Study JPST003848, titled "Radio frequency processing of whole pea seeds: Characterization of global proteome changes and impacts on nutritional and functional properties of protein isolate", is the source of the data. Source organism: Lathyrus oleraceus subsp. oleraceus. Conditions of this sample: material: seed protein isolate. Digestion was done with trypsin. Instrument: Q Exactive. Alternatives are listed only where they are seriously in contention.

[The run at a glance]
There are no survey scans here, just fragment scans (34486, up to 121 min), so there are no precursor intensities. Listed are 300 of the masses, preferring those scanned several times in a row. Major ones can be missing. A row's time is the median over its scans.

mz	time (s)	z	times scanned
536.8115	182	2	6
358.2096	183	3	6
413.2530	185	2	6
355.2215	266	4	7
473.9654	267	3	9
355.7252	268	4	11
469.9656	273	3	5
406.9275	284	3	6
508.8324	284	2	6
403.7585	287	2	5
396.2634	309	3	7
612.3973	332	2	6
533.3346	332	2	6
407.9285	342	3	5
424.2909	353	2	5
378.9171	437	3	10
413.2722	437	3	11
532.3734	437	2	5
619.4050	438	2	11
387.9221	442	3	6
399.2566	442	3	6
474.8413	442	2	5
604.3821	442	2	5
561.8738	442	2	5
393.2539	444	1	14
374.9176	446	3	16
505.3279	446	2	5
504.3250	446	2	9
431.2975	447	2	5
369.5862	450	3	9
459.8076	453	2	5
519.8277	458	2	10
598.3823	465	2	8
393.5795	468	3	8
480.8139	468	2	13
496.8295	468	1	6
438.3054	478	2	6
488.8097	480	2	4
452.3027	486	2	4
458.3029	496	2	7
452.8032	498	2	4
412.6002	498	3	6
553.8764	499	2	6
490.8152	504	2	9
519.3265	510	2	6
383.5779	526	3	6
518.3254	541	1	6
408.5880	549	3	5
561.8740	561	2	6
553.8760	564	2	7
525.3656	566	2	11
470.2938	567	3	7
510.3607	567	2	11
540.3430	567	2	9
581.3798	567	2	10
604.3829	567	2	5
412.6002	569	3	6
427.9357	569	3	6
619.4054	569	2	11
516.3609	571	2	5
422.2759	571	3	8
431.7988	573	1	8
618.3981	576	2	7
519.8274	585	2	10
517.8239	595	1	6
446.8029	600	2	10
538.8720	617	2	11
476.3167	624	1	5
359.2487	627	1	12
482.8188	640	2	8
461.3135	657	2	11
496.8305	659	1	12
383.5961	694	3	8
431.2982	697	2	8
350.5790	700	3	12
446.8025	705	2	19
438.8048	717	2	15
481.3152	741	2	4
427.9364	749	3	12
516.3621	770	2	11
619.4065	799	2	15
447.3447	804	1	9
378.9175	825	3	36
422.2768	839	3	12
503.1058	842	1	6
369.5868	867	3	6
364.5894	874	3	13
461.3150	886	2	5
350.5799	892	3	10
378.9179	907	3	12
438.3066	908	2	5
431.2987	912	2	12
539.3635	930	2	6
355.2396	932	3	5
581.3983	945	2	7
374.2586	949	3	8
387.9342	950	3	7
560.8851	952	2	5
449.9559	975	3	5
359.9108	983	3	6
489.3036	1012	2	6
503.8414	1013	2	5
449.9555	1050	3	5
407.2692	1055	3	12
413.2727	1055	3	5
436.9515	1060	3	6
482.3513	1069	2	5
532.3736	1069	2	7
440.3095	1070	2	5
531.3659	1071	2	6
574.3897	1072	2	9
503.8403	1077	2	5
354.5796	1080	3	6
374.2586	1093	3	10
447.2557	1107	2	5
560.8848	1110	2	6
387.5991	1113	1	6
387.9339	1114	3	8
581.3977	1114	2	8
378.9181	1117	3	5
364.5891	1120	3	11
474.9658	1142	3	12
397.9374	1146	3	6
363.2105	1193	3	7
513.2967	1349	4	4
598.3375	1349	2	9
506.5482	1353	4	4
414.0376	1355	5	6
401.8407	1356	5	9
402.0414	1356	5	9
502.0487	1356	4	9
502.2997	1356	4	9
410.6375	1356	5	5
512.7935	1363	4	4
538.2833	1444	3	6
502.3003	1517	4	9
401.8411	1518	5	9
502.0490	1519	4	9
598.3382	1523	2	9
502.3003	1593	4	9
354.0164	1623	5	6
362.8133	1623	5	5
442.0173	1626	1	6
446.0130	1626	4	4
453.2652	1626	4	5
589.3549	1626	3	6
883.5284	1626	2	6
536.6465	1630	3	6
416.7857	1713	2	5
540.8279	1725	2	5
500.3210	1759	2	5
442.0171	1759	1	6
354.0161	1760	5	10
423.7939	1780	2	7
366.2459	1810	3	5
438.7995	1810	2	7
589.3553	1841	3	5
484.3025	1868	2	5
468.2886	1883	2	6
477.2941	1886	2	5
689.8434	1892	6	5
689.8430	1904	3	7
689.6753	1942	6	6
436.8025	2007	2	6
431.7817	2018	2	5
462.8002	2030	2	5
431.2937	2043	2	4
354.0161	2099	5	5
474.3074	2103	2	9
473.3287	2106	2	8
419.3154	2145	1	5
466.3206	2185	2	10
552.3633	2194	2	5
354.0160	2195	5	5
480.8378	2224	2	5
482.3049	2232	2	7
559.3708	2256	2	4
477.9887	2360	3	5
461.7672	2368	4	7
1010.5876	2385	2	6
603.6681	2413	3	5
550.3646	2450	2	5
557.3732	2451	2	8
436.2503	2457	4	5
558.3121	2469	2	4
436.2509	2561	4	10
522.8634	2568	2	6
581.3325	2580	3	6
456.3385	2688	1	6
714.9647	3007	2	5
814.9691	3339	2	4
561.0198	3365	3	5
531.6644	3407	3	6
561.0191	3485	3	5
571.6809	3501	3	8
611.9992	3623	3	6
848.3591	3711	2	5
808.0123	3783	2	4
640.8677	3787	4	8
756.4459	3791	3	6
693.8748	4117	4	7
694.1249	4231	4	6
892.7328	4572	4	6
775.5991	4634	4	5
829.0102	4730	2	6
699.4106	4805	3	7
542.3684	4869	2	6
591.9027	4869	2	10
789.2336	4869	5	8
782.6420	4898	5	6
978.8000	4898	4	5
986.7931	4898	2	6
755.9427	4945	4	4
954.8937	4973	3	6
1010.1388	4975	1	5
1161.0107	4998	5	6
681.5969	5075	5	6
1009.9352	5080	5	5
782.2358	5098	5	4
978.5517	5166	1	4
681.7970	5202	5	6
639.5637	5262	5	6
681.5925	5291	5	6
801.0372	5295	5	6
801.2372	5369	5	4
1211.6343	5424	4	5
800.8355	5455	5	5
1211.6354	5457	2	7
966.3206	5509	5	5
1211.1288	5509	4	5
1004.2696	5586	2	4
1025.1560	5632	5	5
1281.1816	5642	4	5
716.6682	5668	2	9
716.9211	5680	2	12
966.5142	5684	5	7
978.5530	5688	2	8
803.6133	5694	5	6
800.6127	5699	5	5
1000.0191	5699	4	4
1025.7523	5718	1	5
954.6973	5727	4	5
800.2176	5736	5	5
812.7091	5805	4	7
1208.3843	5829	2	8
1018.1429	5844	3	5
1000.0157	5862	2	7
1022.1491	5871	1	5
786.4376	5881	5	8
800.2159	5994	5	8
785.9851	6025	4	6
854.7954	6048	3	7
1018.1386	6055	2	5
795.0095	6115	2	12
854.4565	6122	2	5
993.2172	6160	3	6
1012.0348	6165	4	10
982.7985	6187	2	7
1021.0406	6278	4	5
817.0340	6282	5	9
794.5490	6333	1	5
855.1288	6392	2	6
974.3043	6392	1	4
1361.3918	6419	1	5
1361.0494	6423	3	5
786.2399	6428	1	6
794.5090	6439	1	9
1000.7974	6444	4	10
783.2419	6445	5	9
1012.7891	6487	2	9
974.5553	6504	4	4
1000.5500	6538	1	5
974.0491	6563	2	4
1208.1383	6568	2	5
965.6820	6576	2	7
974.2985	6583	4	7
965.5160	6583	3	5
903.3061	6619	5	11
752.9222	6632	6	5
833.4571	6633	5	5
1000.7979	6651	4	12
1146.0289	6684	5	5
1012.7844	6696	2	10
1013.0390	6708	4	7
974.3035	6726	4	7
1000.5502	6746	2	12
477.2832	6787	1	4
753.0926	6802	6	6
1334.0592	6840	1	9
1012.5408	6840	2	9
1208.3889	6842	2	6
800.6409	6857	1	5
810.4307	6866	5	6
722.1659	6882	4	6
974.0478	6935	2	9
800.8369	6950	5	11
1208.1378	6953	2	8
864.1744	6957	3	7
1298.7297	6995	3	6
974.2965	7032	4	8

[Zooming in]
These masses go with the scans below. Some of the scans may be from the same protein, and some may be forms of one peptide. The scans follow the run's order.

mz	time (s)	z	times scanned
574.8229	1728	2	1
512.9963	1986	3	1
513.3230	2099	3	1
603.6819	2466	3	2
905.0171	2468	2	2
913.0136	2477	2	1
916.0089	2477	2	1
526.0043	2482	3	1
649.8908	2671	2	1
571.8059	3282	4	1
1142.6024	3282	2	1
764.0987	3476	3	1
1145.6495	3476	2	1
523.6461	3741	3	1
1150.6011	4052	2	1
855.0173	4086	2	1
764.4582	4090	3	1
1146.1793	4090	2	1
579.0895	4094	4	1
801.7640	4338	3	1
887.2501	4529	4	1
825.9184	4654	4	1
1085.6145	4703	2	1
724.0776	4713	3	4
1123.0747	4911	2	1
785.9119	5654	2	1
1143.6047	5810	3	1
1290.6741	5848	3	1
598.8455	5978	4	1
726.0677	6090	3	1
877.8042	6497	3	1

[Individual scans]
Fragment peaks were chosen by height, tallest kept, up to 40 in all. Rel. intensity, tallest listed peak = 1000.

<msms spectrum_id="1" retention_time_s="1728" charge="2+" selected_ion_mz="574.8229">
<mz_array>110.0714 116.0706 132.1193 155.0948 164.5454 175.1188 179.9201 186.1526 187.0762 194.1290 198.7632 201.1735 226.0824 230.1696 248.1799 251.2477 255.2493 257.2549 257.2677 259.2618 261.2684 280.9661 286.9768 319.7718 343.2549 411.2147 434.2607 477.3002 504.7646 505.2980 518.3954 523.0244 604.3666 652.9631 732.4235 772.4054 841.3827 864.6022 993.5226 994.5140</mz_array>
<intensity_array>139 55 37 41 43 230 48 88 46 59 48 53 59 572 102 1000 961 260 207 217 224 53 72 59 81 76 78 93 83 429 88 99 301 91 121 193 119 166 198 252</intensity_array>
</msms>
Peak labels:
175.1188	y(1)
772.4054	y(7)
434.2607	b(2)
505.2980	b(3)
604.3666	b(4)
732.4235	b(5)
477.3002	a(3)
230.1696	intact tag
Interpretation: [TMT6plex]-FGAVQNQR
Confidence: 0.85
Source protein: BAG domain-containing protein (KIW84_074804, A0A9D5A0D4)

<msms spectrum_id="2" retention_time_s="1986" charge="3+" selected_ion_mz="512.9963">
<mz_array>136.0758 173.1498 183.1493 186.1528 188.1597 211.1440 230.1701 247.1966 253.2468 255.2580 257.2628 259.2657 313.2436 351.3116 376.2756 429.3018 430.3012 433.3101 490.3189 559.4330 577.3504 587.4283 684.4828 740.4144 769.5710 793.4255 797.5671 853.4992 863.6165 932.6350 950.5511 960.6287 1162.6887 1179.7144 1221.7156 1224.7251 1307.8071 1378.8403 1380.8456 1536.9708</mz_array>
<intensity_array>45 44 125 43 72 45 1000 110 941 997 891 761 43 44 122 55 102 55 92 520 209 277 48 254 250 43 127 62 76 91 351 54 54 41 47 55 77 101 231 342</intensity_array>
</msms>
Peak labels:
376.2756	y(1)
490.3189	y(2)
577.3504	y(3)
740.4144	y(4)
853.4992	y(5)
950.5511	y(6)
587.4283	b(1)
684.4828	b(2)
797.5671	b(3)
960.6287	b(4)
559.4330	a(1)
769.5710	a(3)
932.6350	a(4)
1536.9708	p
136.0758	imm(Y)
230.1701	intact tag
Interpretation: [TMT6plex]-K[TMT6plex]PIYSNK[TMT6plex]
Confidence: 0.99
Source protein: Cupin type-1 domain-containing protein (KIW84_056028, A0A9D4X1R0)

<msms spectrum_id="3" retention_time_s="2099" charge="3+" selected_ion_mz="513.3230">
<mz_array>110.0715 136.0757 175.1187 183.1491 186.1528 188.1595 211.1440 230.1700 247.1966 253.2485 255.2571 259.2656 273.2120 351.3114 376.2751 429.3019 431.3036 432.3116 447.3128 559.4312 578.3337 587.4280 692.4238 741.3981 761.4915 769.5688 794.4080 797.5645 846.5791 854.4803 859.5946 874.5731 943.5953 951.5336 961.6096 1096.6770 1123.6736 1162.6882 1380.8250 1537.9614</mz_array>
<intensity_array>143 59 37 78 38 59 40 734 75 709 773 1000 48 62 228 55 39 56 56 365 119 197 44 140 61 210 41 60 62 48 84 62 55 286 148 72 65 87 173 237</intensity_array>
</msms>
Against scan 2, this peptide measures about 0.98 Da heavier. Recurring here: that scan's b(1), b(3) and y(1). Shifted by that mass: that scan's y(3) to 578.3337, y(4) to 741.3981, y(5) to 854.4803, y(6) to 951.5336.
Peak labels:
376.2751	y(1)
578.3337	y(3)
741.3981	y(4)
854.4803	y(5)
951.5336	y(6)
587.4280	b(1)
797.5645	b(3)
1162.6882	b(6)
943.5953	b(4)-NH3
559.4312	a(1)
769.5688	a(3)
1537.9614	p
136.0757	imm(Y)
230.1700	intact tag
Interpretation: [TMT6plex]-K[TMT6plex]PIYSN[Deamidated]K[TMT6plex]
Confidence: 0.95
Source protein: Cupin type-1 domain-containing protein (KIW84_056028, A0A9D4X1R0)

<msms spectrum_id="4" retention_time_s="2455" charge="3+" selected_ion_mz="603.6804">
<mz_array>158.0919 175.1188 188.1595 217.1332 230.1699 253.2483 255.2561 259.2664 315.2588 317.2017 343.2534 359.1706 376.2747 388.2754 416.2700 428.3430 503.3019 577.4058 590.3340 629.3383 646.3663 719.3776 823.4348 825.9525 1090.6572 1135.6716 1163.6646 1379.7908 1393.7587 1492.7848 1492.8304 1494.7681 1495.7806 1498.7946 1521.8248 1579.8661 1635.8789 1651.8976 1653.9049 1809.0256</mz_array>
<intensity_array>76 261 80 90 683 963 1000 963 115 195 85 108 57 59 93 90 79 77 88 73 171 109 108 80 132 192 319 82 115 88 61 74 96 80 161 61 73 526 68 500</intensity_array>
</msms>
Peak labels:
175.1188	y(1)
646.3663	y(5)
1090.6572	y(7)
1393.7587	y(10)
1492.8304	y(11)
317.2017	b(1)
416.2700	b(2)
503.3019	b(3)
590.3340	b(4)
719.3776	b(5)
1163.6646	b(7)
1521.8248	b(10)
158.0919	y(1)-NH3
629.3383	y(5)-NH3
388.2754	a(2)
1135.6716	a(7)
1809.0256	p
359.1706	internal PFN
230.1699	intact tag
Interpretation: [TMT6plex]-SVSSESK[TMT6plex]PFNLR
Confidence: 0.99
Source protein: Cupin type-1 domain-containing protein (KIW84_056028, A0A9D4X1R0)

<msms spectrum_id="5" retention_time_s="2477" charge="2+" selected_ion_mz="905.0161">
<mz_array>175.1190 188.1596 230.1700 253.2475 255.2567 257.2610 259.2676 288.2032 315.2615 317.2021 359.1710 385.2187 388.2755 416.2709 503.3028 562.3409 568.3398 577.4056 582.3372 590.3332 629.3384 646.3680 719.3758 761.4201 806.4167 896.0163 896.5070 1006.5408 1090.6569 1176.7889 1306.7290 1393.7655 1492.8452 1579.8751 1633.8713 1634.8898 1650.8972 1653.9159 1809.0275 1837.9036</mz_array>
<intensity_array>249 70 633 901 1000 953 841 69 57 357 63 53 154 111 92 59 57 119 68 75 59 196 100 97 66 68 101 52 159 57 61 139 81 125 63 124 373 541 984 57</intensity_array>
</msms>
The same neutral mass as scan 4, in a different charge state and at about the same time. Recurring here: scan 4's b(3), b(4), b(5), y(1), y(5), y(7), y(10) and y(11).
Peak labels:
175.1190	y(1)
288.2032	y(2)
646.3680	y(5)
1090.6569	y(7)
1306.7290	y(9)
1393.7655	y(10)
1492.8452	y(11)
317.2021	b(1)
416.2709	b(2)
503.3028	b(3)
590.3332	b(4)
719.3758	b(5)
806.4167	b(6)
582.3372	b(7)^2
761.4201	b(10)^2
385.2187	y(3)-NH3
629.3384	y(5)-NH3
388.2755	a(2)
562.3409	a(4)
896.0163	p-H2O^2
896.5070	p-NH3^2
1809.0275	p
359.1710	internal PFN
230.1700	intact tag
Interpretation: [TMT6plex]-SVSSESK[TMT6plex]PFNLR
Confidence: 0.99
Source protein: Cupin type-1 domain-containing protein (KIW84_056028, A0A9D4X1R0)

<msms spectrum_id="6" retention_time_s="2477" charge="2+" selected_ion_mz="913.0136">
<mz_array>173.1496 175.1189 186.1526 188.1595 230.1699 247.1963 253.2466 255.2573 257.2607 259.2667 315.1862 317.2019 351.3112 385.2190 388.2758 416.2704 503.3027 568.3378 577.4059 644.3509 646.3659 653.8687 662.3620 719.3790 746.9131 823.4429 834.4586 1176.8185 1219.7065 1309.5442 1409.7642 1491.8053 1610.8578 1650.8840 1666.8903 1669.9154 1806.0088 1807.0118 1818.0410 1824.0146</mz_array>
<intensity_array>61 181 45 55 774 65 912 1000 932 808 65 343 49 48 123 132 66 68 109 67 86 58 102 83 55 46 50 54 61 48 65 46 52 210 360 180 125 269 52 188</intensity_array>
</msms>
Against scan 4, the neutral mass is about 15.99 Da heavier. The peaks in common include scan 4's b(1), b(2), b(3), b(5) and y(1). Shifted by that mass: scan 4's y(5) to 662.3620, y(10) to 1409.7642.
Peak labels:
175.1189	y(1)
662.3620	y(5)
1409.7642	y(10)
317.2019	b(1)
416.2704	b(2)
503.3027	b(3)
719.3790	b(5)
385.2190	y(3)-NH3
1491.8053	y(11)-NH3
388.2758	a(2)
230.1699	intact tag
Interpretation: [TMT6plex]-SVSSESK[TMT6plex]P[Oxidation]FNLR
Confidence: 0.70
Source protein: Cupin type-1 domain-containing protein (KIW84_056028, A0A9D4X1R0), if the peptide is right

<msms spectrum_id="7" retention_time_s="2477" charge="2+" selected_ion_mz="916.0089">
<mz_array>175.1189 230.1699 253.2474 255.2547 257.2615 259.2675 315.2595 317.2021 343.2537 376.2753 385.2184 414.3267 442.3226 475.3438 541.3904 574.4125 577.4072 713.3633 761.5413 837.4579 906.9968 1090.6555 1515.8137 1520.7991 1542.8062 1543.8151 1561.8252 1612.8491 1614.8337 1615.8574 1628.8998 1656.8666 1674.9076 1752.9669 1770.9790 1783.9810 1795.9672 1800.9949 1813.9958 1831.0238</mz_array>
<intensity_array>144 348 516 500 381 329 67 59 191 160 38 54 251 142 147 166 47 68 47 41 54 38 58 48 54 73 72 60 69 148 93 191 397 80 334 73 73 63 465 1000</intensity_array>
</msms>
Peak labels:
175.1189	y(1)
1090.6555	y(7)
317.2021	b(1)
1543.8151	b(10)
385.2184	y(3)-NH3
1515.8137	a(10)
906.9968	p-H2O^2
230.1699	intact tag
Interpretation: [TMT6plex]-SVSSESK[TMT6plex]PFNLR plus a sodium ion in place of a proton (+21.982 Da), site not determined
Confidence: 0.40
Source protein: Cupin type-1 domain-containing protein (KIW84_056028, A0A9D4X1R0), if the peptide is right

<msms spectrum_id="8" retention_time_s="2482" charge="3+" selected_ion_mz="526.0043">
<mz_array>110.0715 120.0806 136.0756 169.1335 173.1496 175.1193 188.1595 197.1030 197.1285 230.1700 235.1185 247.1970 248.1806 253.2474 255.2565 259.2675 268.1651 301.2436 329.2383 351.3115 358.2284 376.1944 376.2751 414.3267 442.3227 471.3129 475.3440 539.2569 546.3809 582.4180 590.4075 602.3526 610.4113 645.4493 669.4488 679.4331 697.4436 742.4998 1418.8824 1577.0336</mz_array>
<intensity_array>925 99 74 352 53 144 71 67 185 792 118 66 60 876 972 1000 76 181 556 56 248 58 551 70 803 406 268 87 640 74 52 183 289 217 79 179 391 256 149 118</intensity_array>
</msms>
Peak labels:
376.2751	y(1)
475.3440	y(2)
546.3809	y(3)
645.4493	y(4)
742.4998	y(5)
329.2383	b(1)
442.3227	b(2)
610.4113	b(4)
697.4436	b(5)
679.4331	b(5)-H2O
301.2436	a(1)
414.3267	a(2)
582.4180	a(4)
669.4488	a(5)
169.1335	internal PV-CO
197.1285	internal PV
235.1185	internal HP
268.1651	internal PVA
110.0715	imm(H)
230.1700	intact tag
Interpretation: [TMT6plex]-VIPASHPVAVK[TMT6plex]
Confidence: 0.99
Source protein: Cupin type-1 domain-containing protein (KIW84_056028, A0A9D4X1R0)

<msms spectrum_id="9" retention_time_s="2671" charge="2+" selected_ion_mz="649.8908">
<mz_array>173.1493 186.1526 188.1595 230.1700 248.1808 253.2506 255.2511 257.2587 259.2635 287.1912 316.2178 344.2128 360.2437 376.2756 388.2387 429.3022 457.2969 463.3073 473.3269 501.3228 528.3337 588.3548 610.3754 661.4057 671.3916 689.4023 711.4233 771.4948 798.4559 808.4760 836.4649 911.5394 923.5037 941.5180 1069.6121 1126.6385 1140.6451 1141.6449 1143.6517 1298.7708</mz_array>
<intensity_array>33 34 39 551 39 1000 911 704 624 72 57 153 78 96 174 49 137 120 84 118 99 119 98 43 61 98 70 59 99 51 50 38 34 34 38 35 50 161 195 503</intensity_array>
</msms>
Peak labels:
376.2756	y(1)
463.3073	y(2)
610.3754	y(3)
711.4233	y(4)
798.4559	y(5)
911.5394	y(6)
287.1912	b(1)
388.2387	b(2)
501.3228	b(3)
588.3548	b(4)
689.4023	b(5)
836.4649	b(6)
923.5037	b(7)
671.3916	b(5)-H2O
360.2437	a(2)
473.3269	a(3)
661.4057	a(5)
808.4760	a(6)
1298.7708	p
230.1700	intact tag
Interpretation: [TMT6plex]-GTLSTFSK[TMT6plex]
Confidence: 0.99
Source protein: DUF2470 domain-containing protein (KIW84_032982, A0A9D5AXE0)

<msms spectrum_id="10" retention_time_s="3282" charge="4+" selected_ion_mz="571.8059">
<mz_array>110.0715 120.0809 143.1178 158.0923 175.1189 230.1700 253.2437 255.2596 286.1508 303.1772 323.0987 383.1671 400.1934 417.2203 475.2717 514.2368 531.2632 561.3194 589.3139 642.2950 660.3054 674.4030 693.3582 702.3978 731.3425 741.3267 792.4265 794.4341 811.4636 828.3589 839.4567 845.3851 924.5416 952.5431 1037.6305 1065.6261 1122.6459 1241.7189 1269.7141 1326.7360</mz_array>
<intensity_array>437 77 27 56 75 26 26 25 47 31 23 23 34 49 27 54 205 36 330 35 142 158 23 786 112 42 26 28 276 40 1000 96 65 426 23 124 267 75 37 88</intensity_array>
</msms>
Peak labels:
175.1189	y(1)
303.1772	y(2)
417.2203	y(3)
531.2632	y(4)
660.3054	y(5)
731.3425	y(6)
845.3851	y(7)
475.2717	b(3)
589.3139	b(4)
702.3978	b(5)
839.4567	b(6)
952.5431	b(7)
1065.6261	b(8)
1122.6459	b(9)
1269.7141	b(10)
1326.7360	b(11)
158.0923	y(1)-NH3
286.1508	y(2)-NH3
400.1934	y(3)-NH3
514.2368	y(4)-NH3
642.2950	y(5)-H2O
828.3589	y(7)-NH3
561.3194	a(4)
674.4030	a(5)
811.4636	a(6)
924.5416	a(7)
1037.6305	a(8)
1241.7189	a(10)
110.0715	imm(H)
120.0809	imm(F)
230.1700	intact tag
Interpretation: [TMT6plex]-ASSNLHLLGFGINAENNQR
Confidence: 0.99
Source protein: Cupin type-1 domain-containing protein (KIW84_056028, A0A9D4X1R0)

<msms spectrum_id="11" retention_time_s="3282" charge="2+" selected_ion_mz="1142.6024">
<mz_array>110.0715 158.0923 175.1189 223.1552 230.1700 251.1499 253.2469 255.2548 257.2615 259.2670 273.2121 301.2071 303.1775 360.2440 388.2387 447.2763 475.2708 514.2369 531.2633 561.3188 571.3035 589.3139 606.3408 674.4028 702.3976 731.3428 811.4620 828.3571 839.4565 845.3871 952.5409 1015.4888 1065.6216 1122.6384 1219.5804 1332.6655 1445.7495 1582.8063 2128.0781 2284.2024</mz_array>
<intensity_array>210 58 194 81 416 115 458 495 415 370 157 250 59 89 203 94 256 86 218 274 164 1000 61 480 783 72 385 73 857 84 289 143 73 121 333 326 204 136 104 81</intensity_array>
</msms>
The same neutral mass as scan 10, in a different charge state and at about the same time. Shared peaks include scan 10's b(7), b(8), b(9), y(1), y(2), y(4), y(6) and y(7).
Peak labels:
175.1189	y(1)
303.1775	y(2)
531.2633	y(4)
731.3428	y(6)
845.3871	y(7)
1015.4888	y(9)
1219.5804	y(11)
1332.6655	y(12)
1445.7495	y(13)
1582.8063	y(14)
301.2071	b(1)
388.2387	b(2)
475.2708	b(3)
589.3139	b(4)
702.3976	b(5)
839.4565	b(6)
952.5409	b(7)
1065.6216	b(8)
1122.6384	b(9)
158.0923	y(1)-NH3
514.2369	y(4)-NH3
828.3571	y(7)-NH3
571.3035	b(4)-H2O
273.2121	a(1)
360.2440	a(2)
447.2763	a(3)
561.3188	a(4)
674.4028	a(5)
811.4620	a(6)
2284.2024	p
223.1552	internal LH-CO
251.1499	internal LH
110.0715	imm(H)
230.1700	intact tag
Interpretation: [TMT6plex]-ASSNLHLLGFGINAENNQR
Confidence: 0.99
Source protein: Cupin type-1 domain-containing protein (KIW84_056028, A0A9D4X1R0)

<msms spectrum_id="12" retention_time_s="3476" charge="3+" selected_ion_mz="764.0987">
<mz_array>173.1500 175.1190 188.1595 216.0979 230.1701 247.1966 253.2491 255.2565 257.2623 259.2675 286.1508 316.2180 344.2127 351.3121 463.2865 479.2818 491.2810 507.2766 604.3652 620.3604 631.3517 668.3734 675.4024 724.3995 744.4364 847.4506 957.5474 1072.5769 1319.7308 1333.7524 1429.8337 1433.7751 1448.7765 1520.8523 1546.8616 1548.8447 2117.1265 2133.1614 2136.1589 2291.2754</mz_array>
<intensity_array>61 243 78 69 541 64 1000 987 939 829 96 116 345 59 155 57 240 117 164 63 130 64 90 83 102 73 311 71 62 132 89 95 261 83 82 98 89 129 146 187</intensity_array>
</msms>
Peak labels:
175.1190	y(1)
631.3517	y(5)
744.4364	y(6)
957.5474	y(8)
479.2818	y(8)^2
1072.5769	y(9)
344.2127	b(1)
491.2810	b(2)
604.3652	b(3)
675.4024	b(4)
1333.7524	b(8)
724.3995	b(9)^2
1546.8616	b(10)
286.1508	y(2)-NH3
316.2180	a(1)
463.2865	a(2)
230.1701	intact tag
Interpretation: [TMT6plex]-NFLAGK[TMT6plex]EDNVISQIQR
Confidence: 0.99
Source protein: Cupin type-1 domain-containing protein (KIW84_056028, A0A9D4X1R0)

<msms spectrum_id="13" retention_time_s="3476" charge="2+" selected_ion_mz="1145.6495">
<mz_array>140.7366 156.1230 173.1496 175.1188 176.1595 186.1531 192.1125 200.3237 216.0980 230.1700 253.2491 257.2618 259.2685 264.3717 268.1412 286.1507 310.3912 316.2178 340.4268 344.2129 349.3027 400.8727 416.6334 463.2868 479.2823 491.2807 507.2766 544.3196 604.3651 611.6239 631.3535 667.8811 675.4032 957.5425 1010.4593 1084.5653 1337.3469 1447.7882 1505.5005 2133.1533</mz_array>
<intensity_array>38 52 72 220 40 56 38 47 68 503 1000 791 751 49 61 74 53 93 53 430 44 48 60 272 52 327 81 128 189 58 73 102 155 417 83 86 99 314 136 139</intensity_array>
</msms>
The same neutral mass as scan 12, at another charge and at about the same time. The peaks in common include that scan's b(1), b(2), b(3), b(4), y(1), y(5), y(8) and y(8)^2.
Peak labels:
175.1188	y(1)
544.3196	y(4)
631.3535	y(5)
957.5425	y(8)
479.2823	y(8)^2
344.2129	b(1)
491.2807	b(2)
604.3651	b(3)
675.4032	b(4)
1447.7882	b(9)
286.1507	y(2)-NH3
316.2178	a(1)
463.2868	a(2)
230.1700	intact tag
Interpretation: [TMT6plex]-NFLAGK[TMT6plex]EDNVISQIQR
Confidence: 0.99
Source protein: Cupin type-1 domain-containing protein (KIW84_056028, A0A9D4X1R0)

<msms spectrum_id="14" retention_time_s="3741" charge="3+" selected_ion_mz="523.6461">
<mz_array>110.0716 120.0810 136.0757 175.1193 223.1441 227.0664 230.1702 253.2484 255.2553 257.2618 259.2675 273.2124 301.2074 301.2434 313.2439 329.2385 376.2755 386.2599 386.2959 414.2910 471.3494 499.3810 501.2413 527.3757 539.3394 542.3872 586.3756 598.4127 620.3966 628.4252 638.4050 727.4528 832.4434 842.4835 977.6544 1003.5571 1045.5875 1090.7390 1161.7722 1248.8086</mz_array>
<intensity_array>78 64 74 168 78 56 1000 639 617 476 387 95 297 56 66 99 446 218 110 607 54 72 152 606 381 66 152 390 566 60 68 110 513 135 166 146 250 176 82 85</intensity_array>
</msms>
Peak labels:
376.2755	y(1)
539.3394	y(2)
638.4050	y(3)
329.2385	b(1)
586.3756	b(4)
832.4434	b(6)
301.2434	a(1)
136.0757	imm(Y)
230.1702	intact tag
Interpretation: [TMT6plex]-VLSGMDVVYK[TMT6plex]
Confidence: 0.99
Source protein: Peptidyl-prolyl cis-trans isomerase (KIW84_054515, A0A9D4WVJ0)
Likely interfering peptide: [TMT6plex]-ALLAEDSALK[TMT6plex]PFK[TMT6plex] (4+), giving b(2) 414.2910, b(3) 527.3757, b(4) 598.4127, y(3) 620.3966, b(5) 727.4528, b(6) 842.4835, y(4) 977.6544, y(5) 1090.7390, y(6) 1161.7722, y(7) 1248.8086

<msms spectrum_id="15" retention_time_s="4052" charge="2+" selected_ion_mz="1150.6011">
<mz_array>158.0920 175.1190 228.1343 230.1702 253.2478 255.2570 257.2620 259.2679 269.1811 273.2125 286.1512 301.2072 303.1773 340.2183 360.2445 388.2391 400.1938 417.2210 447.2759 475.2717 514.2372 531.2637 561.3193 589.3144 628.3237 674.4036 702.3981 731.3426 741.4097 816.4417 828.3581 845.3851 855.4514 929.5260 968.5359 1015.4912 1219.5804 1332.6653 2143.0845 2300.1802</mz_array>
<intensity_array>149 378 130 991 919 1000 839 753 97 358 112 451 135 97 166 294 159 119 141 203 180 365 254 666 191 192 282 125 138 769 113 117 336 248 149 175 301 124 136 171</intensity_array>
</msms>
Against scan 10, the neutral mass is about 15.99 Da heavier. Shared peaks include that scan's b(4), b(5), y(1), y(2), y(3), y(4), y(6) and y(7). Shifted by that mass: scan 10's b(6) to 855.4514, b(7) to 968.5359.
Peak labels:
175.1190	y(1)
303.1773	y(2)
417.2210	y(3)
531.2637	y(4)
731.3426	y(6)
845.3851	y(7)
1015.4912	y(9)
1219.5804	y(11)
1332.6653	y(12)
301.2072	b(1)
388.2391	b(2)
475.2717	b(3)
589.3144	b(4)
702.3981	b(5)
855.4514	b(6)
968.5359	b(7)
158.0920	y(1)-NH3
286.1512	y(2)-NH3
400.1938	y(3)-NH3
514.2372	y(4)-NH3
828.3581	y(7)-NH3
273.2125	a(1)
360.2445	a(2)
447.2759	a(3)
561.3193	a(4)
674.4036	a(5)
2300.1802	p
228.1343	internal NL
230.1702	intact tag
Interpretation: [TMT6plex]-ASSNLH[Oxidation]LLGFGINAENNQR
Confidence: 0.90
Source protein: Cupin type-1 domain-containing protein (KIW84_056028, A0A9D4X1R0)

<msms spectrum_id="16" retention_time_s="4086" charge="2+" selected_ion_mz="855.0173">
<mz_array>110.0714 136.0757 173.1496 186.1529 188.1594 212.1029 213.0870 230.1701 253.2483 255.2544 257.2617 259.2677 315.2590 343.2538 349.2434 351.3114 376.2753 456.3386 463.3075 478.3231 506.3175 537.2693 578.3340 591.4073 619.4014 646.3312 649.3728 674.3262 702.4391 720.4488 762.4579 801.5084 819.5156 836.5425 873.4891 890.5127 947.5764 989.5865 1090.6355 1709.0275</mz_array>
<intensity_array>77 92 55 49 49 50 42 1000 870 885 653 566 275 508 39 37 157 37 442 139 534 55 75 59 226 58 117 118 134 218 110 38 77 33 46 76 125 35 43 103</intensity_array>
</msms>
Peak labels:
376.2753	y(1)
463.3075	y(2)
578.3340	y(3)
649.3728	y(4)
762.4579	y(5)
890.5127	y(6)
989.5865	y(7)
1090.6355	y(8)
343.2538	b(1)
506.3175	b(2)
619.4014	b(3)
720.4488	b(4)
819.5156	b(5)
947.5764	b(6)
873.4891	y(6)-NH3
702.4391	b(4)-H2O
801.5084	b(5)-H2O
315.2590	a(1)
478.3231	a(2)
591.4073	a(3)
1709.0275	p
136.0757	imm(Y)
230.1701	intact tag
Interpretation: [TMT6plex]-LYITVQLADSK[TMT6plex]
Confidence: 0.99
Source protein: Co-chaperone protein p23 (KIW84_030986, A0A9D4XR91)

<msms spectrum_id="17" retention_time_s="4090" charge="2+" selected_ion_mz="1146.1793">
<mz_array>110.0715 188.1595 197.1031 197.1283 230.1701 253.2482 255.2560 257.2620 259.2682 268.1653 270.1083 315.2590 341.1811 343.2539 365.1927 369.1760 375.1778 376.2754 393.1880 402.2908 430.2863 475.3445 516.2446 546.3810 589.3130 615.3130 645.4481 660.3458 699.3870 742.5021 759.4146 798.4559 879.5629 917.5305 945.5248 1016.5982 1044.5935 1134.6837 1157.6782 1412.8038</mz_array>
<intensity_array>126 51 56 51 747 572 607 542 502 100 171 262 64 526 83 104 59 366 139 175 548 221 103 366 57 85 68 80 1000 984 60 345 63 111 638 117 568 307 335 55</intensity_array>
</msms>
Compared with scan 8, the neutral mass is about 715.35 Da heavier. The peaks in common include scan 8's y(1), y(2), y(3), y(4) and y(5). Moved by the same mass: that scan's b(1) to 1044.5935 (b(8) here), b(2) to 1157.6782 (b(9) here), b(5) to 1412.8038 (b(12) here).
Peak labels:
376.2754	y(1)
475.3445	y(2)
546.3810	y(3)
645.4481	y(4)
742.5021	y(5)
879.5629	y(6)
1134.6837	y(9)
343.2539	b(1)
430.2863	b(2)
699.3870	b(5)
798.4559	b(6)
945.5248	b(7)
1044.5935	b(8)
1157.6782	b(9)
1412.8038	b(12)
315.2590	a(1)
402.2908	a(2)
917.5305	a(7)
1016.5982	a(8)
197.1283	internal PV
268.1653	internal PVA
270.1083	internal PGD
369.1760	internal PGDV
393.1880	internal PASH
516.2446	internal PGDVF
589.3130	internal PASHPV
615.3130	internal PGDVFV
110.0715	imm(H)
230.1701	intact tag
Interpretation: [TMT6plex]-LSPGDVFVIPASHPVAVK[TMT6plex]
Confidence: 0.99
Source protein: Cupin type-1 domain-containing protein (KIW84_056028, A0A9D4X1R0)

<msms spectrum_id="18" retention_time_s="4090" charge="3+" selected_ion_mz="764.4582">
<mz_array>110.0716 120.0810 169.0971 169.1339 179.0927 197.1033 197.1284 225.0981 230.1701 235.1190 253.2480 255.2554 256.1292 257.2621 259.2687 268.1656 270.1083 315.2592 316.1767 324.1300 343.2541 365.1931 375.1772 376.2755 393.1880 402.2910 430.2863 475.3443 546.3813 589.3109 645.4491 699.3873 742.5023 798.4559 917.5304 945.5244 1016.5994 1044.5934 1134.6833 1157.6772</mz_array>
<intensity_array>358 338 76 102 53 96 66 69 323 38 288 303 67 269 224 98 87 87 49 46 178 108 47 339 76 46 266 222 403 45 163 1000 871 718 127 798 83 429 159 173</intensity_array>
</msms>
The same neutral mass as scan 17, at another charge and at about the same time. Recurring here: scan 17's b(8), b(9), y(1), y(2), y(3), y(4), y(5) and y(9).
Peak labels:
376.2755	y(1)
475.3443	y(2)
546.3813	y(3)
645.4491	y(4)
742.5023	y(5)
1134.6833	y(9)
343.2541	b(1)
430.2863	b(2)
699.3873	b(5)
798.4559	b(6)
945.5244	b(7)
1044.5934	b(8)
1157.6772	b(9)
315.2592	a(1)
402.2910	a(2)
917.5304	a(7)
1016.5994	a(8)
169.0971	internal PA
169.1339	internal PV-CO
197.1033	internal SH-CO
197.1284	internal PV
225.0981	internal SH
235.1190	internal HP
256.1292	internal PAS
268.1656	internal PVA
270.1083	internal PGD
393.1880	internal PASH
589.3109	internal PASHPV
110.0716	imm(H)
120.0810	imm(F)
230.1701	intact tag
Interpretation: [TMT6plex]-LSPGDVFVIPASHPVAVK[TMT6plex]
Confidence: 0.99
Source protein: Cupin type-1 domain-containing protein (KIW84_056028, A0A9D4X1R0)

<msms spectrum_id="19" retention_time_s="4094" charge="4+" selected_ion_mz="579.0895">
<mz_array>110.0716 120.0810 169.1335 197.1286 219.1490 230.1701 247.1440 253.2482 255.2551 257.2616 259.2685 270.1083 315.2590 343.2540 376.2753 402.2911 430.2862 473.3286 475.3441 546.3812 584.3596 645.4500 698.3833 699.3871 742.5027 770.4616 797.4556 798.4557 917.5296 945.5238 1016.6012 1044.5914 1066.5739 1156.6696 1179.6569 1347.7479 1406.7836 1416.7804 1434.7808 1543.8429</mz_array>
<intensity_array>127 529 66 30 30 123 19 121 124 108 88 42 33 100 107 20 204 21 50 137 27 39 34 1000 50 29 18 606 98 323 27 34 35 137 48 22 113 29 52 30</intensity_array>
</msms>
Peak labels: nothing assigned
Interpretation: no confident match

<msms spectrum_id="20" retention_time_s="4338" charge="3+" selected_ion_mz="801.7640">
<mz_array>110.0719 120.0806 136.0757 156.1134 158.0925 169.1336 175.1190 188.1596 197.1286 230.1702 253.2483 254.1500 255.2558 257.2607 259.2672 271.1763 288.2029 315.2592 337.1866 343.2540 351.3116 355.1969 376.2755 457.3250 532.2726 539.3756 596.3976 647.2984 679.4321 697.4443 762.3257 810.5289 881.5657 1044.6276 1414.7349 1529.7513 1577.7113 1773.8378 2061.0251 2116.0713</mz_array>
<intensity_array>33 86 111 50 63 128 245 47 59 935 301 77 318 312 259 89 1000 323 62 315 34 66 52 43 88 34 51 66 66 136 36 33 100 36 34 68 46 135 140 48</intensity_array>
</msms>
Peak labels:
175.1190	y(1)
288.2029	y(2)
532.2726	y(4)
647.2984	y(5)
762.3257	y(6)
2061.0251	y(18)
343.2540	b(1)
539.3756	b(3)
596.3976	b(4)
697.4443	b(5)
810.5289	b(6)
881.5657	b(7)
1044.6276	b(8)
2116.0713	b(17)
158.0925	y(1)-NH3
271.1763	y(2)-NH3
679.4321	b(5)-H2O
315.2592	a(1)
169.1336	internal PV-CO
197.1286	internal PV
254.1500	internal PVG
355.1969	internal PVGT
136.0757	imm(Y)
230.1702	intact tag
Interpretation: [TMT6plex]-LPVGTIAYLVNRDDDEDLR
Confidence: 0.99
Source protein: Cupin type-1 domain-containing protein (KIW84_056028, A0A9D4X1R0)

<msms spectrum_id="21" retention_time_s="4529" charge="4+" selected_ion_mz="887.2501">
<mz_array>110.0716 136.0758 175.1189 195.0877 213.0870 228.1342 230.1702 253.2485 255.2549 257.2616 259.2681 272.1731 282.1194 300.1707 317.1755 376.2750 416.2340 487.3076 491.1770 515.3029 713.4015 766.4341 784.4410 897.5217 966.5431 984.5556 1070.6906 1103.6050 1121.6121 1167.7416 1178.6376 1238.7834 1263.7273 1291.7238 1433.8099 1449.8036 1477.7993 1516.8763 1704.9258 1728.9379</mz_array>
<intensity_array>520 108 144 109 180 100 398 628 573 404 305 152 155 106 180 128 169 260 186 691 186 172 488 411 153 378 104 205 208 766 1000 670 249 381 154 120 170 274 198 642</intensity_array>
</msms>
Peak labels:
175.1189	y(1)
272.1731	y(2)
1070.6906	y(7)
1167.7416	y(8)
1238.7834	y(9)
1516.8763	y(11)
1728.9379	y(13)
416.2340	b(2)
515.3029	b(3)
713.4015	b(5)
784.4410	b(6)
897.5217	b(7)
984.5556	b(8)
1121.6121	b(9)
1178.6376	b(10)
1291.7238	b(11)
1477.7993	b(12)
1704.9258	b(14)
766.4341	b(6)-H2O
966.5431	b(8)-H2O
1103.6050	b(9)-H2O
487.3076	a(3)
1263.7273	a(11)
1449.8036	a(12)
195.0877	internal HG
213.0870	internal PD
228.1342	internal LN
282.1194	internal SHG
300.1707	internal LW
491.1770	internal PDYD
110.0716	imm(H)
136.0758	imm(Y)
230.1702	intact tag
Interpretation: [TMT6plex]-EGVPTAISHGLWLNIPDYDAPTQLVK[TMT6plex]PR
Confidence: 0.90
Source protein: UDP-arabinopyranose mutase (KIW84_011670, A0A9D5BFI9)

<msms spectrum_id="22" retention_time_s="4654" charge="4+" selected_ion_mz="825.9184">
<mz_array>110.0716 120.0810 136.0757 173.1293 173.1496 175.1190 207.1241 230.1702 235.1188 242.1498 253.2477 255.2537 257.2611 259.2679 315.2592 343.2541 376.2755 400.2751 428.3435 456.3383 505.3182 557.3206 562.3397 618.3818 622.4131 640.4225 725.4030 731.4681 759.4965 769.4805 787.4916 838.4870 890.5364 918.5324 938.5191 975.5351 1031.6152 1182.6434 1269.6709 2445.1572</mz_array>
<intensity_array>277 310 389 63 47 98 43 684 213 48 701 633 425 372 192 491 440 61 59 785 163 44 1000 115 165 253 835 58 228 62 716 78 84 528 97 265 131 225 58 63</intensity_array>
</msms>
Peak labels:
376.2755	y(1)
505.3182	y(2)
562.3397	y(3)
725.4030	y(4)
838.4870	y(5)
343.2541	b(1)
456.3383	b(2)
640.4225	b(4)
787.4916	b(5)
918.5324	b(6)
1031.6152	b(7)
622.4131	b(4)-H2O
769.4805	b(5)-H2O
2445.1572	b(22)-H2O
315.2592	a(1)
428.3435	a(2)
759.4965	a(5)
890.5364	a(6)
242.1498	internal IQ
110.0716	imm(H)
120.0810	imm(F)
136.0757	imm(Y)
230.1702	intact tag
Interpretation: [TMT6plex]-IIPSFMIQGGDFTHGNGMGGESIYGEK[TMT6plex]
Confidence: 0.90
Source protein: Peptidyl-prolyl cis-trans isomerase (KIW84_054515, A0A9D4WVJ0)

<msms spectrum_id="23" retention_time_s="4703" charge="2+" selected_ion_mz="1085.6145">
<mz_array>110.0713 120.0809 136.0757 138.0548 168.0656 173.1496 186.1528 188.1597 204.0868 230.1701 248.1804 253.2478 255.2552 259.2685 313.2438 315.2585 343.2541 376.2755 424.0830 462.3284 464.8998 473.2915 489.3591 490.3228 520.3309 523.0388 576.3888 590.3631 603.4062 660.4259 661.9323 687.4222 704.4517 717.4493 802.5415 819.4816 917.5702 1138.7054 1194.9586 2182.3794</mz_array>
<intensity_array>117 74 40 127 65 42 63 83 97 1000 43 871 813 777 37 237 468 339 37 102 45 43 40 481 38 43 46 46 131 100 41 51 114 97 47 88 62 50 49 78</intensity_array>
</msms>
Peak labels:
376.2755	y(1)
489.3591	y(2)
576.3888	y(3)
704.4517	y(4)
819.4816	y(5)
343.2541	b(1)
490.3228	b(2)
603.4062	b(3)
660.4259	b(4)
717.4493	b(5)
917.5702	b(7)
687.4222	y(4)-NH3
315.2585	a(1)
462.3284	a(2)
120.0809	imm(F)
136.0757	imm(Y)
230.1701	intact tag
Interpretation: [TMT6plex]-LFIGGLSYGVDDQSLK[TMT6plex]
Confidence: 0.99
Source protein: Glycine-rich RNA-binding protein (KIW84_052975, P93486)

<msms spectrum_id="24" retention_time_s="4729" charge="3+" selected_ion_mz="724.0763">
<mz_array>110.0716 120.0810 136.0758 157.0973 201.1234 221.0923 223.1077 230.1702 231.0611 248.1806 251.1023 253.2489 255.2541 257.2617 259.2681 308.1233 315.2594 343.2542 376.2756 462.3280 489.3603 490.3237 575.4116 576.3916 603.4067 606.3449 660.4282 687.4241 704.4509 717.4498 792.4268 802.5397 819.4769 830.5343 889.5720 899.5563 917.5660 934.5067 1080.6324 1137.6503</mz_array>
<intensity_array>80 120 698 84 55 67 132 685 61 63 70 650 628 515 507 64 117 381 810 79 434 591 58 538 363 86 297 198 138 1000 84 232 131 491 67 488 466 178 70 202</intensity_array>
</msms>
Same neutral mass as scan 23, at another charge and at about the same time. Shared peaks include that scan's b(4), b(5), b(7), y(1), y(2), y(3), y(4) and y(5).
Peak labels:
376.2756	y(1)
489.3603	y(2)
576.3916	y(3)
704.4509	y(4)
819.4769	y(5)
934.5067	y(6)
343.2542	b(1)
490.3237	b(2)
603.4067	b(3)
660.4282	b(4)
717.4498	b(5)
830.5343	b(6)
917.5660	b(7)
1080.6324	b(8)
1137.6503	b(9)
687.4241	y(4)-NH3
899.5563	b(7)-H2O
315.2594	a(1)
462.3280	a(2)
575.4116	a(3)
802.5397	a(6)
889.5720	a(7)
157.0973	internal GV
201.1234	internal LS
221.0923	internal YG
223.1077	internal SY-CO
231.0611	internal DD
251.1023	internal SY
308.1233	internal SYG
120.0810	imm(F)
136.0758	imm(Y)
230.1702	intact tag
Interpretation: [TMT6plex]-LFIGGLSYGVDDQSLK[TMT6plex]
Confidence: 0.99
Source protein: Glycine-rich RNA-binding protein (KIW84_052975, P93486)

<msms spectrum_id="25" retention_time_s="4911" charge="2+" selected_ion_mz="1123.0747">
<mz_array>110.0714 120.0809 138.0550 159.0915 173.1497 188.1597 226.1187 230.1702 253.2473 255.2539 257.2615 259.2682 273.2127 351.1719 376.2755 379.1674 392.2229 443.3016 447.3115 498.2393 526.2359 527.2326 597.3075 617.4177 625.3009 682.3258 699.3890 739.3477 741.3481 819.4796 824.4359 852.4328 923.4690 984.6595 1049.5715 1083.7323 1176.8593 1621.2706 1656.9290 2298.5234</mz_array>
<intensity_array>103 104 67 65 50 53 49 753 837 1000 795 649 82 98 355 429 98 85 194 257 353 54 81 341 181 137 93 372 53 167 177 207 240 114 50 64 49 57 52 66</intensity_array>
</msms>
Peak labels:
376.2755	y(1)
447.3115	y(2)
617.4177	y(4)
819.4796	y(6)
379.1674	b(1)
526.2359	b(2)
625.3009	b(3)
682.3258	b(4)
739.3477	b(5)
852.4328	b(6)
923.4690	b(7)
351.1719	a(1)
498.2393	a(2)
597.3075	a(3)
824.4359	a(6)
120.0809	imm(F)
159.0915	imm(W)
230.1702	intact tag
Interpretation: [+229.1629]-C[+45.9877]FVGGLAWTTDSDGLAK[+229.1629]
Confidence: 0.90
Source protein: RRM domain-containing protein (KIW84_074271, A0A9D4VTL5)

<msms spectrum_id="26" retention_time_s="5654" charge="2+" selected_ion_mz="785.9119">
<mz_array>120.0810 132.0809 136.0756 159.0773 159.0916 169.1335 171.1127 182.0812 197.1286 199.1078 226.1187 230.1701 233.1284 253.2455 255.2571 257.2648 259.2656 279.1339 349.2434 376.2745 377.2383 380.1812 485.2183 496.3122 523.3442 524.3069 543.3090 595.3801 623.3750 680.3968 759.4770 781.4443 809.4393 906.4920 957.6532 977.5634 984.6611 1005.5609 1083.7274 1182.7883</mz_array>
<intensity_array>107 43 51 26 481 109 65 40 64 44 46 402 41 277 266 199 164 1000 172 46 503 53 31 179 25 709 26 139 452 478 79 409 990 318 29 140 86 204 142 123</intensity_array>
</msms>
Peak labels:
182.0812	y(1)
279.1339	y(2)
380.1812	y(3)
377.2383	b(1)
524.3069	b(2)
623.3750	b(3)
680.3968	b(4)
809.4393	b(5)
906.4920	b(6)
1005.5609	b(7)
349.2434	a(1)
496.3122	a(2)
595.3801	a(3)
781.4443	a(5)
977.5634	a(7)
169.1335	internal PV-CO
171.1127	internal TP-CO
197.1286	internal PV
199.1078	internal TP
120.0810	imm(F)
136.0756	imm(Y)
159.0916	imm(W)
230.1701	intact tag
Interpretation: [TMT6plex]-FFVGEPVWTPY
Confidence: 0.99
Source protein: Acireductone dioxygenase (KIW84_065540, A0A9D4WFT0)

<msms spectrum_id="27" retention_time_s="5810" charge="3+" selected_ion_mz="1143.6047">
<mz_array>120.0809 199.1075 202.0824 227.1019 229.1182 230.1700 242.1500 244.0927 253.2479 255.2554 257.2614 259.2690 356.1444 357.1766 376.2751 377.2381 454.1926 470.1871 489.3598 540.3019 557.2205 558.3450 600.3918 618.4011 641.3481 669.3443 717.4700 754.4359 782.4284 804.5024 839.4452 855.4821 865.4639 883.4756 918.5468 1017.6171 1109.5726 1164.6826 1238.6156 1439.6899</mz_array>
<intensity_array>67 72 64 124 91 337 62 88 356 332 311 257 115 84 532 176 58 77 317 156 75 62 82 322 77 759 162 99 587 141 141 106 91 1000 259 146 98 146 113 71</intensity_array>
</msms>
Peak labels:
376.2751	y(1)
489.3598	y(2)
618.4011	y(3)
717.4700	y(4)
804.5024	y(5)
918.5468	y(6)
1017.6171	y(7)
1164.6826	y(8)
377.2381	b(1)
540.3019	b(2)
669.3443	b(3)
782.4284	b(4)
883.4756	b(5)
1109.5726	b(7)
1238.6156	b(8)
1439.6899	b(10)
600.3918	y(3)-H2O
865.4639	b(5)-H2O
641.3481	a(3)
754.4359	a(4)
855.4821	a(5)
199.1075	internal TP
202.0824	internal NS
227.1019	internal PE
229.1182	internal DL
242.1500	internal QL
244.0927	internal EN
356.1444	internal PEE
357.1766	internal LQD
470.1871	internal PEEN
557.2205	internal PEENS
120.0809	imm(F)
230.1700	intact tag
Interpretation: [TMT6plex]-FYEITPEENSQLQDLDIFVNSVEIK[TMT6plex]
Confidence: 0.99
Source protein: Cupin type-1 domain-containing protein (KIW84_056028, A0A9D4X1R0)

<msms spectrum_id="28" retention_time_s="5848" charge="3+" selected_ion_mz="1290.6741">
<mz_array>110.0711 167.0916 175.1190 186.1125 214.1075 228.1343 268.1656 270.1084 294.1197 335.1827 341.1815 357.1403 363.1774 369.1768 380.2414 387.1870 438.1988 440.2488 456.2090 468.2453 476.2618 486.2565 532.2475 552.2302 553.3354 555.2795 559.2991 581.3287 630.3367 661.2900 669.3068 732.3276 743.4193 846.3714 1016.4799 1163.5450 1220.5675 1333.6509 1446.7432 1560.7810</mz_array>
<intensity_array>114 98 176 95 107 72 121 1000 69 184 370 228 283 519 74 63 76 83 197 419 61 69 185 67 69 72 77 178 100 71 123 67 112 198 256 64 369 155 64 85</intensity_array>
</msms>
Peak labels: nothing assigned
Interpretation: unidentified

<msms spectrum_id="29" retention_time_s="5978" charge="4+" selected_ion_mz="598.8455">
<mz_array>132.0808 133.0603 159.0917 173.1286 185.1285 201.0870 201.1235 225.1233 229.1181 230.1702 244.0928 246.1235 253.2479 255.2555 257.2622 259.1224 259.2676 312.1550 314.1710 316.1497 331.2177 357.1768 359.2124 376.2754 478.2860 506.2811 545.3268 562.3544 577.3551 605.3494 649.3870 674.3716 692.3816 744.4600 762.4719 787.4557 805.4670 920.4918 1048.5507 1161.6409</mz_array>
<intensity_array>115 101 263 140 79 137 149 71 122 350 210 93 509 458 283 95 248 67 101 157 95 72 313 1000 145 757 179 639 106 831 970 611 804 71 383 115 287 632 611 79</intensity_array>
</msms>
Peak labels:
376.2754	y(1)
562.3544	y(2)
649.3870	y(3)
762.4719	y(4)
359.2124	b(1)
506.2811	b(2)
605.3494	b(3)
692.3816	b(4)
805.4670	b(5)
920.4918	b(6)
1048.5507	b(7)
1161.6409	b(8)
545.3268	y(2)-NH3
744.4600	y(4)-H2O
674.3716	b(4)-H2O
787.4557	b(5)-H2O
331.2177	a(1)
478.2860	a(2)
577.3551	a(3)
173.1286	internal SL-CO
185.1285	internal LA
201.0870	internal AE
201.1235	internal SL
229.1181	internal LD
244.0928	internal DQ
314.1710	internal LAE
316.1497	internal SLD
357.1768	internal LDQ
159.0917	imm(W)
230.1702	intact tag
Interpretation: [TMT6plex]-EFVSLDQLAELGVLSWK[TMT6plex]
Confidence: 0.99
Source protein: Acireductone dioxygenase (KIW84_065540, A0A9D4WFT0)

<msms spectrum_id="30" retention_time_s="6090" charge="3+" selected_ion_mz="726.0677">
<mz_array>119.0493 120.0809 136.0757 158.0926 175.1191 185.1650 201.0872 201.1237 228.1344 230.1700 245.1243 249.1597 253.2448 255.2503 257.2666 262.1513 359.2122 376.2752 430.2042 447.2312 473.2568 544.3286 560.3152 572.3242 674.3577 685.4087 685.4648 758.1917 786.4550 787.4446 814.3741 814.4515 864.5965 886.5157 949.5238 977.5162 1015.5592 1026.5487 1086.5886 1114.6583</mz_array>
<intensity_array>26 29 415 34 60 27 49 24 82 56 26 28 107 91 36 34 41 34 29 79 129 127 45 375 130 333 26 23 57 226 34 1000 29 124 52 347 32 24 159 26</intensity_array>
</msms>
Peak labels:
175.1191	y(1)
262.1513	y(2)
447.2312	y(4)
560.3152	y(5)
674.3577	y(6)
787.4446	y(7)
886.5157	y(8)
1015.5592	y(9)
1086.5886	y(10)
359.2122	b(1)
473.2568	b(2)
572.3242	b(3)
685.4087	b(4)
814.4515	b(5)
977.5162	b(6)
158.0926	y(1)-NH3
245.1243	y(2)-NH3
430.2042	y(4)-NH3
544.3286	a(3)
786.4550	a(5)
949.5238	a(6)
201.0872	internal AE
228.1344	internal IN
136.0757	imm(Y)
230.1700	intact tag
Interpretation: [TMT6plex]-ENVLEYLAEVINLNASR
Confidence: 0.99
Source protein: RING-type E3 ubiquitin transferase (KIW84_011780, A0A9D5BG01)

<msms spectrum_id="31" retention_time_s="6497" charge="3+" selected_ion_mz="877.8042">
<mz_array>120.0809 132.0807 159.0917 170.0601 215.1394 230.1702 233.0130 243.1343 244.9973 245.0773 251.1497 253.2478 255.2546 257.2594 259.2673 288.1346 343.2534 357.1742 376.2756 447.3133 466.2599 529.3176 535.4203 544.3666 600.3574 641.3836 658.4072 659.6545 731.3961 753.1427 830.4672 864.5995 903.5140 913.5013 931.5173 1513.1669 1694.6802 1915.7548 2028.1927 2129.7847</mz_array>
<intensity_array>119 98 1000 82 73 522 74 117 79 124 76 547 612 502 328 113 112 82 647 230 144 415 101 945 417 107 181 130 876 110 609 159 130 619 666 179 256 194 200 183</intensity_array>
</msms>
Peak labels:
376.2756	y(1)
447.3133	y(2)
544.3666	y(3)
658.4072	y(4)
343.2534	b(1)
529.3176	b(3)
600.3574	b(4)
731.3961	b(5)
830.4672	b(6)
931.5173	b(7)
641.3836	y(4)-NH3
913.5013	b(7)-H2O
903.5140	a(7)
215.1394	internal IE-CO
243.1343	internal IE
245.0773	internal DE
288.1346	internal TW
357.1742	internal ELN
159.0917	imm(W)
230.1702	intact tag
Interpretation: [TMT6plex]-LADAMVTWIEAWDELNPAK[TMT6plex]
Confidence: 0.99
Source protein: UDP-arabinopyranose mutase (KIW84_011670, A0A9D5BFI9)

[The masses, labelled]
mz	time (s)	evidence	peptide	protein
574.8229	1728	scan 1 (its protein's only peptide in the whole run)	[TMT6plex]-FGAVQNQR	BAG domain-containing protein (A0A9D5A0D4) (rests on one peptide)
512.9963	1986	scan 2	[TMT6plex]-K[TMT6plex]PIYSNK[TMT6plex]	Cupin type-1 domain-containing protein (A0A9D4X1R0)
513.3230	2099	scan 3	[TMT6plex]-K[TMT6plex]PIYSN[Deamidated]K[TMT6plex]	Cupin type-1 domain-containing protein (A0A9D4X1R0)
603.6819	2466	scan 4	[TMT6plex]-SVSSESK[TMT6plex]PFNLR	Cupin type-1 domain-containing protein (A0A9D4X1R0)
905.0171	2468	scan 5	[TMT6plex]-SVSSESK[TMT6plex]PFNLR	Cupin type-1 domain-containing protein (A0A9D4X1R0)
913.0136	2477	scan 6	[TMT6plex]-SVSSESK[TMT6plex]P[Oxidation]FNLR (uncertain)	Cupin type-1 domain-containing protein (A0A9D4X1R0), if the peptide is right
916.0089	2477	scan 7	[TMT6plex]-SVSSESK[TMT6plex]PFNLR with a sodium ion in place of a proton (+21.982 Da) (unlocalised) (only a guess)	Cupin type-1 domain-containing protein (A0A9D4X1R0), if the peptide is right
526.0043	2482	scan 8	[TMT6plex]-VIPASHPVAVK[TMT6plex]	Cupin type-1 domain-containing protein (A0A9D4X1R0)
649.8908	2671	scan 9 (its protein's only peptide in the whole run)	[TMT6plex]-GTLSTFSK[TMT6plex]	DUF2470 domain-containing protein (A0A9D5AXE0) (rests on one peptide)
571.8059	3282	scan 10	[TMT6plex]-ASSNLHLLGFGINAENNQR	Cupin type-1 domain-containing protein (A0A9D4X1R0)
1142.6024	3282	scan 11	[TMT6plex]-ASSNLHLLGFGINAENNQR	Cupin type-1 domain-containing protein (A0A9D4X1R0)
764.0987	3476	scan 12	[TMT6plex]-NFLAGK[TMT6plex]EDNVISQIQR	Cupin type-1 domain-containing protein (A0A9D4X1R0)
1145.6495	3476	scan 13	[TMT6plex]-NFLAGK[TMT6plex]EDNVISQIQR	Cupin type-1 domain-containing protein (A0A9D4X1R0)
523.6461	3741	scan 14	[TMT6plex]-VLSGMDVVYK[TMT6plex]	Peptidyl-prolyl cis-trans isomerase (A0A9D4WVJ0)
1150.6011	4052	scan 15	[TMT6plex]-ASSNLH[Oxidation]LLGFGINAENNQR	Cupin type-1 domain-containing protein (A0A9D4X1R0)
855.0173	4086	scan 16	[TMT6plex]-LYITVQLADSK[TMT6plex]	Co-chaperone protein p23 (A0A9D4XR91)
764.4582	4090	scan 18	[TMT6plex]-LSPGDVFVIPASHPVAVK[TMT6plex]	Cupin type-1 domain-containing protein (A0A9D4X1R0)
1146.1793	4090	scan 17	[TMT6plex]-LSPGDVFVIPASHPVAVK[TMT6plex]	Cupin type-1 domain-containing protein (A0A9D4X1R0)
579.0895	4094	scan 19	not assigned	-
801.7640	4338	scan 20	[TMT6plex]-LPVGTIAYLVNRDDDEDLR	Cupin type-1 domain-containing protein (A0A9D4X1R0)
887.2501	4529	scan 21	[TMT6plex]-EGVPTAISHGLWLNIPDYDAPTQLVK[TMT6plex]PR	UDP-arabinopyranose mutase (A0A9D5BFI9)
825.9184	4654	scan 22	[TMT6plex]-IIPSFMIQGGDFTHGNGMGGESIYGEK[TMT6plex]	Peptidyl-prolyl cis-trans isomerase (A0A9D4WVJ0)
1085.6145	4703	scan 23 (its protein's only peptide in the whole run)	[TMT6plex]-LFIGGLSYGVDDQSLK[TMT6plex]	Glycine-rich RNA-binding protein (P93486) (rests on one peptide)
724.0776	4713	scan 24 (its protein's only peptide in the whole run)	[TMT6plex]-LFIGGLSYGVDDQSLK[TMT6plex]	Glycine-rich RNA-binding protein (P93486) (rests on one peptide)
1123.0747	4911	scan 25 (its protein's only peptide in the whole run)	[+229.1629]-C[+45.9877]FVGGLAWTTDSDGLAK[+229.1629]	RRM domain-containing protein (A0A9D4VTL5) (rests on one peptide)
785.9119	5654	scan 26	[TMT6plex]-FFVGEPVWTPY	Acireductone dioxygenase (A0A9D4WFT0)
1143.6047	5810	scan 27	[TMT6plex]-FYEITPEENSQLQDLDIFVNSVEIK[TMT6plex]	Cupin type-1 domain-containing protein (A0A9D4X1R0)
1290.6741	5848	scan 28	not assigned	-
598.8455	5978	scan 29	[TMT6plex]-EFVSLDQLAELGVLSWK[TMT6plex]	Acireductone dioxygenase (A0A9D4WFT0)
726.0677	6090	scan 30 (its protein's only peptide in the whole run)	[TMT6plex]-ENVLEYLAEVINLNASR	RING-type E3 ubiquitin transferase (A0A9D5BG01) (rests on one peptide)
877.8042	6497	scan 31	[TMT6plex]-LADAMVTWIEAWDELNPAK[TMT6plex]	UDP-arabinopyranose mutase (A0A9D5BFI9)

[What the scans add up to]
- Scans 2, 3, 4, 5, 8, 10, 11, 12, 13, 15, 17, 18, 20 and 27: 8 peptides of Cupin type-1 domain-containing protein (KIW84_056028, A0A9D4X1R0). These scans cover residues 127-145, 246-257, 260-266, 270-294 and 359-411 of its 463 residues. Scans 6 and 7 may belong here too.
- Scans 14 and 22: 2 peptides of Peptidyl-prolyl cis-trans isomerase (KIW84_054515, A0A9D4WVJ0). These scans cover residues 117-143 and 193-202 of its 227 residues.
- Scans 21 and 31: 2 peptides of UDP-arabinopyranose mutase (KIW84_011670, A0A9D5BFI9). These scans cover residues 156-183 and 327-345 of its 347 residues.
- Scans 26 and 29: 2 peptides of Acireductone dioxygenase (KIW84_065540, A0A9D4WFT0). These scans cover residues 33-49 and 157-167 of its 198 residues.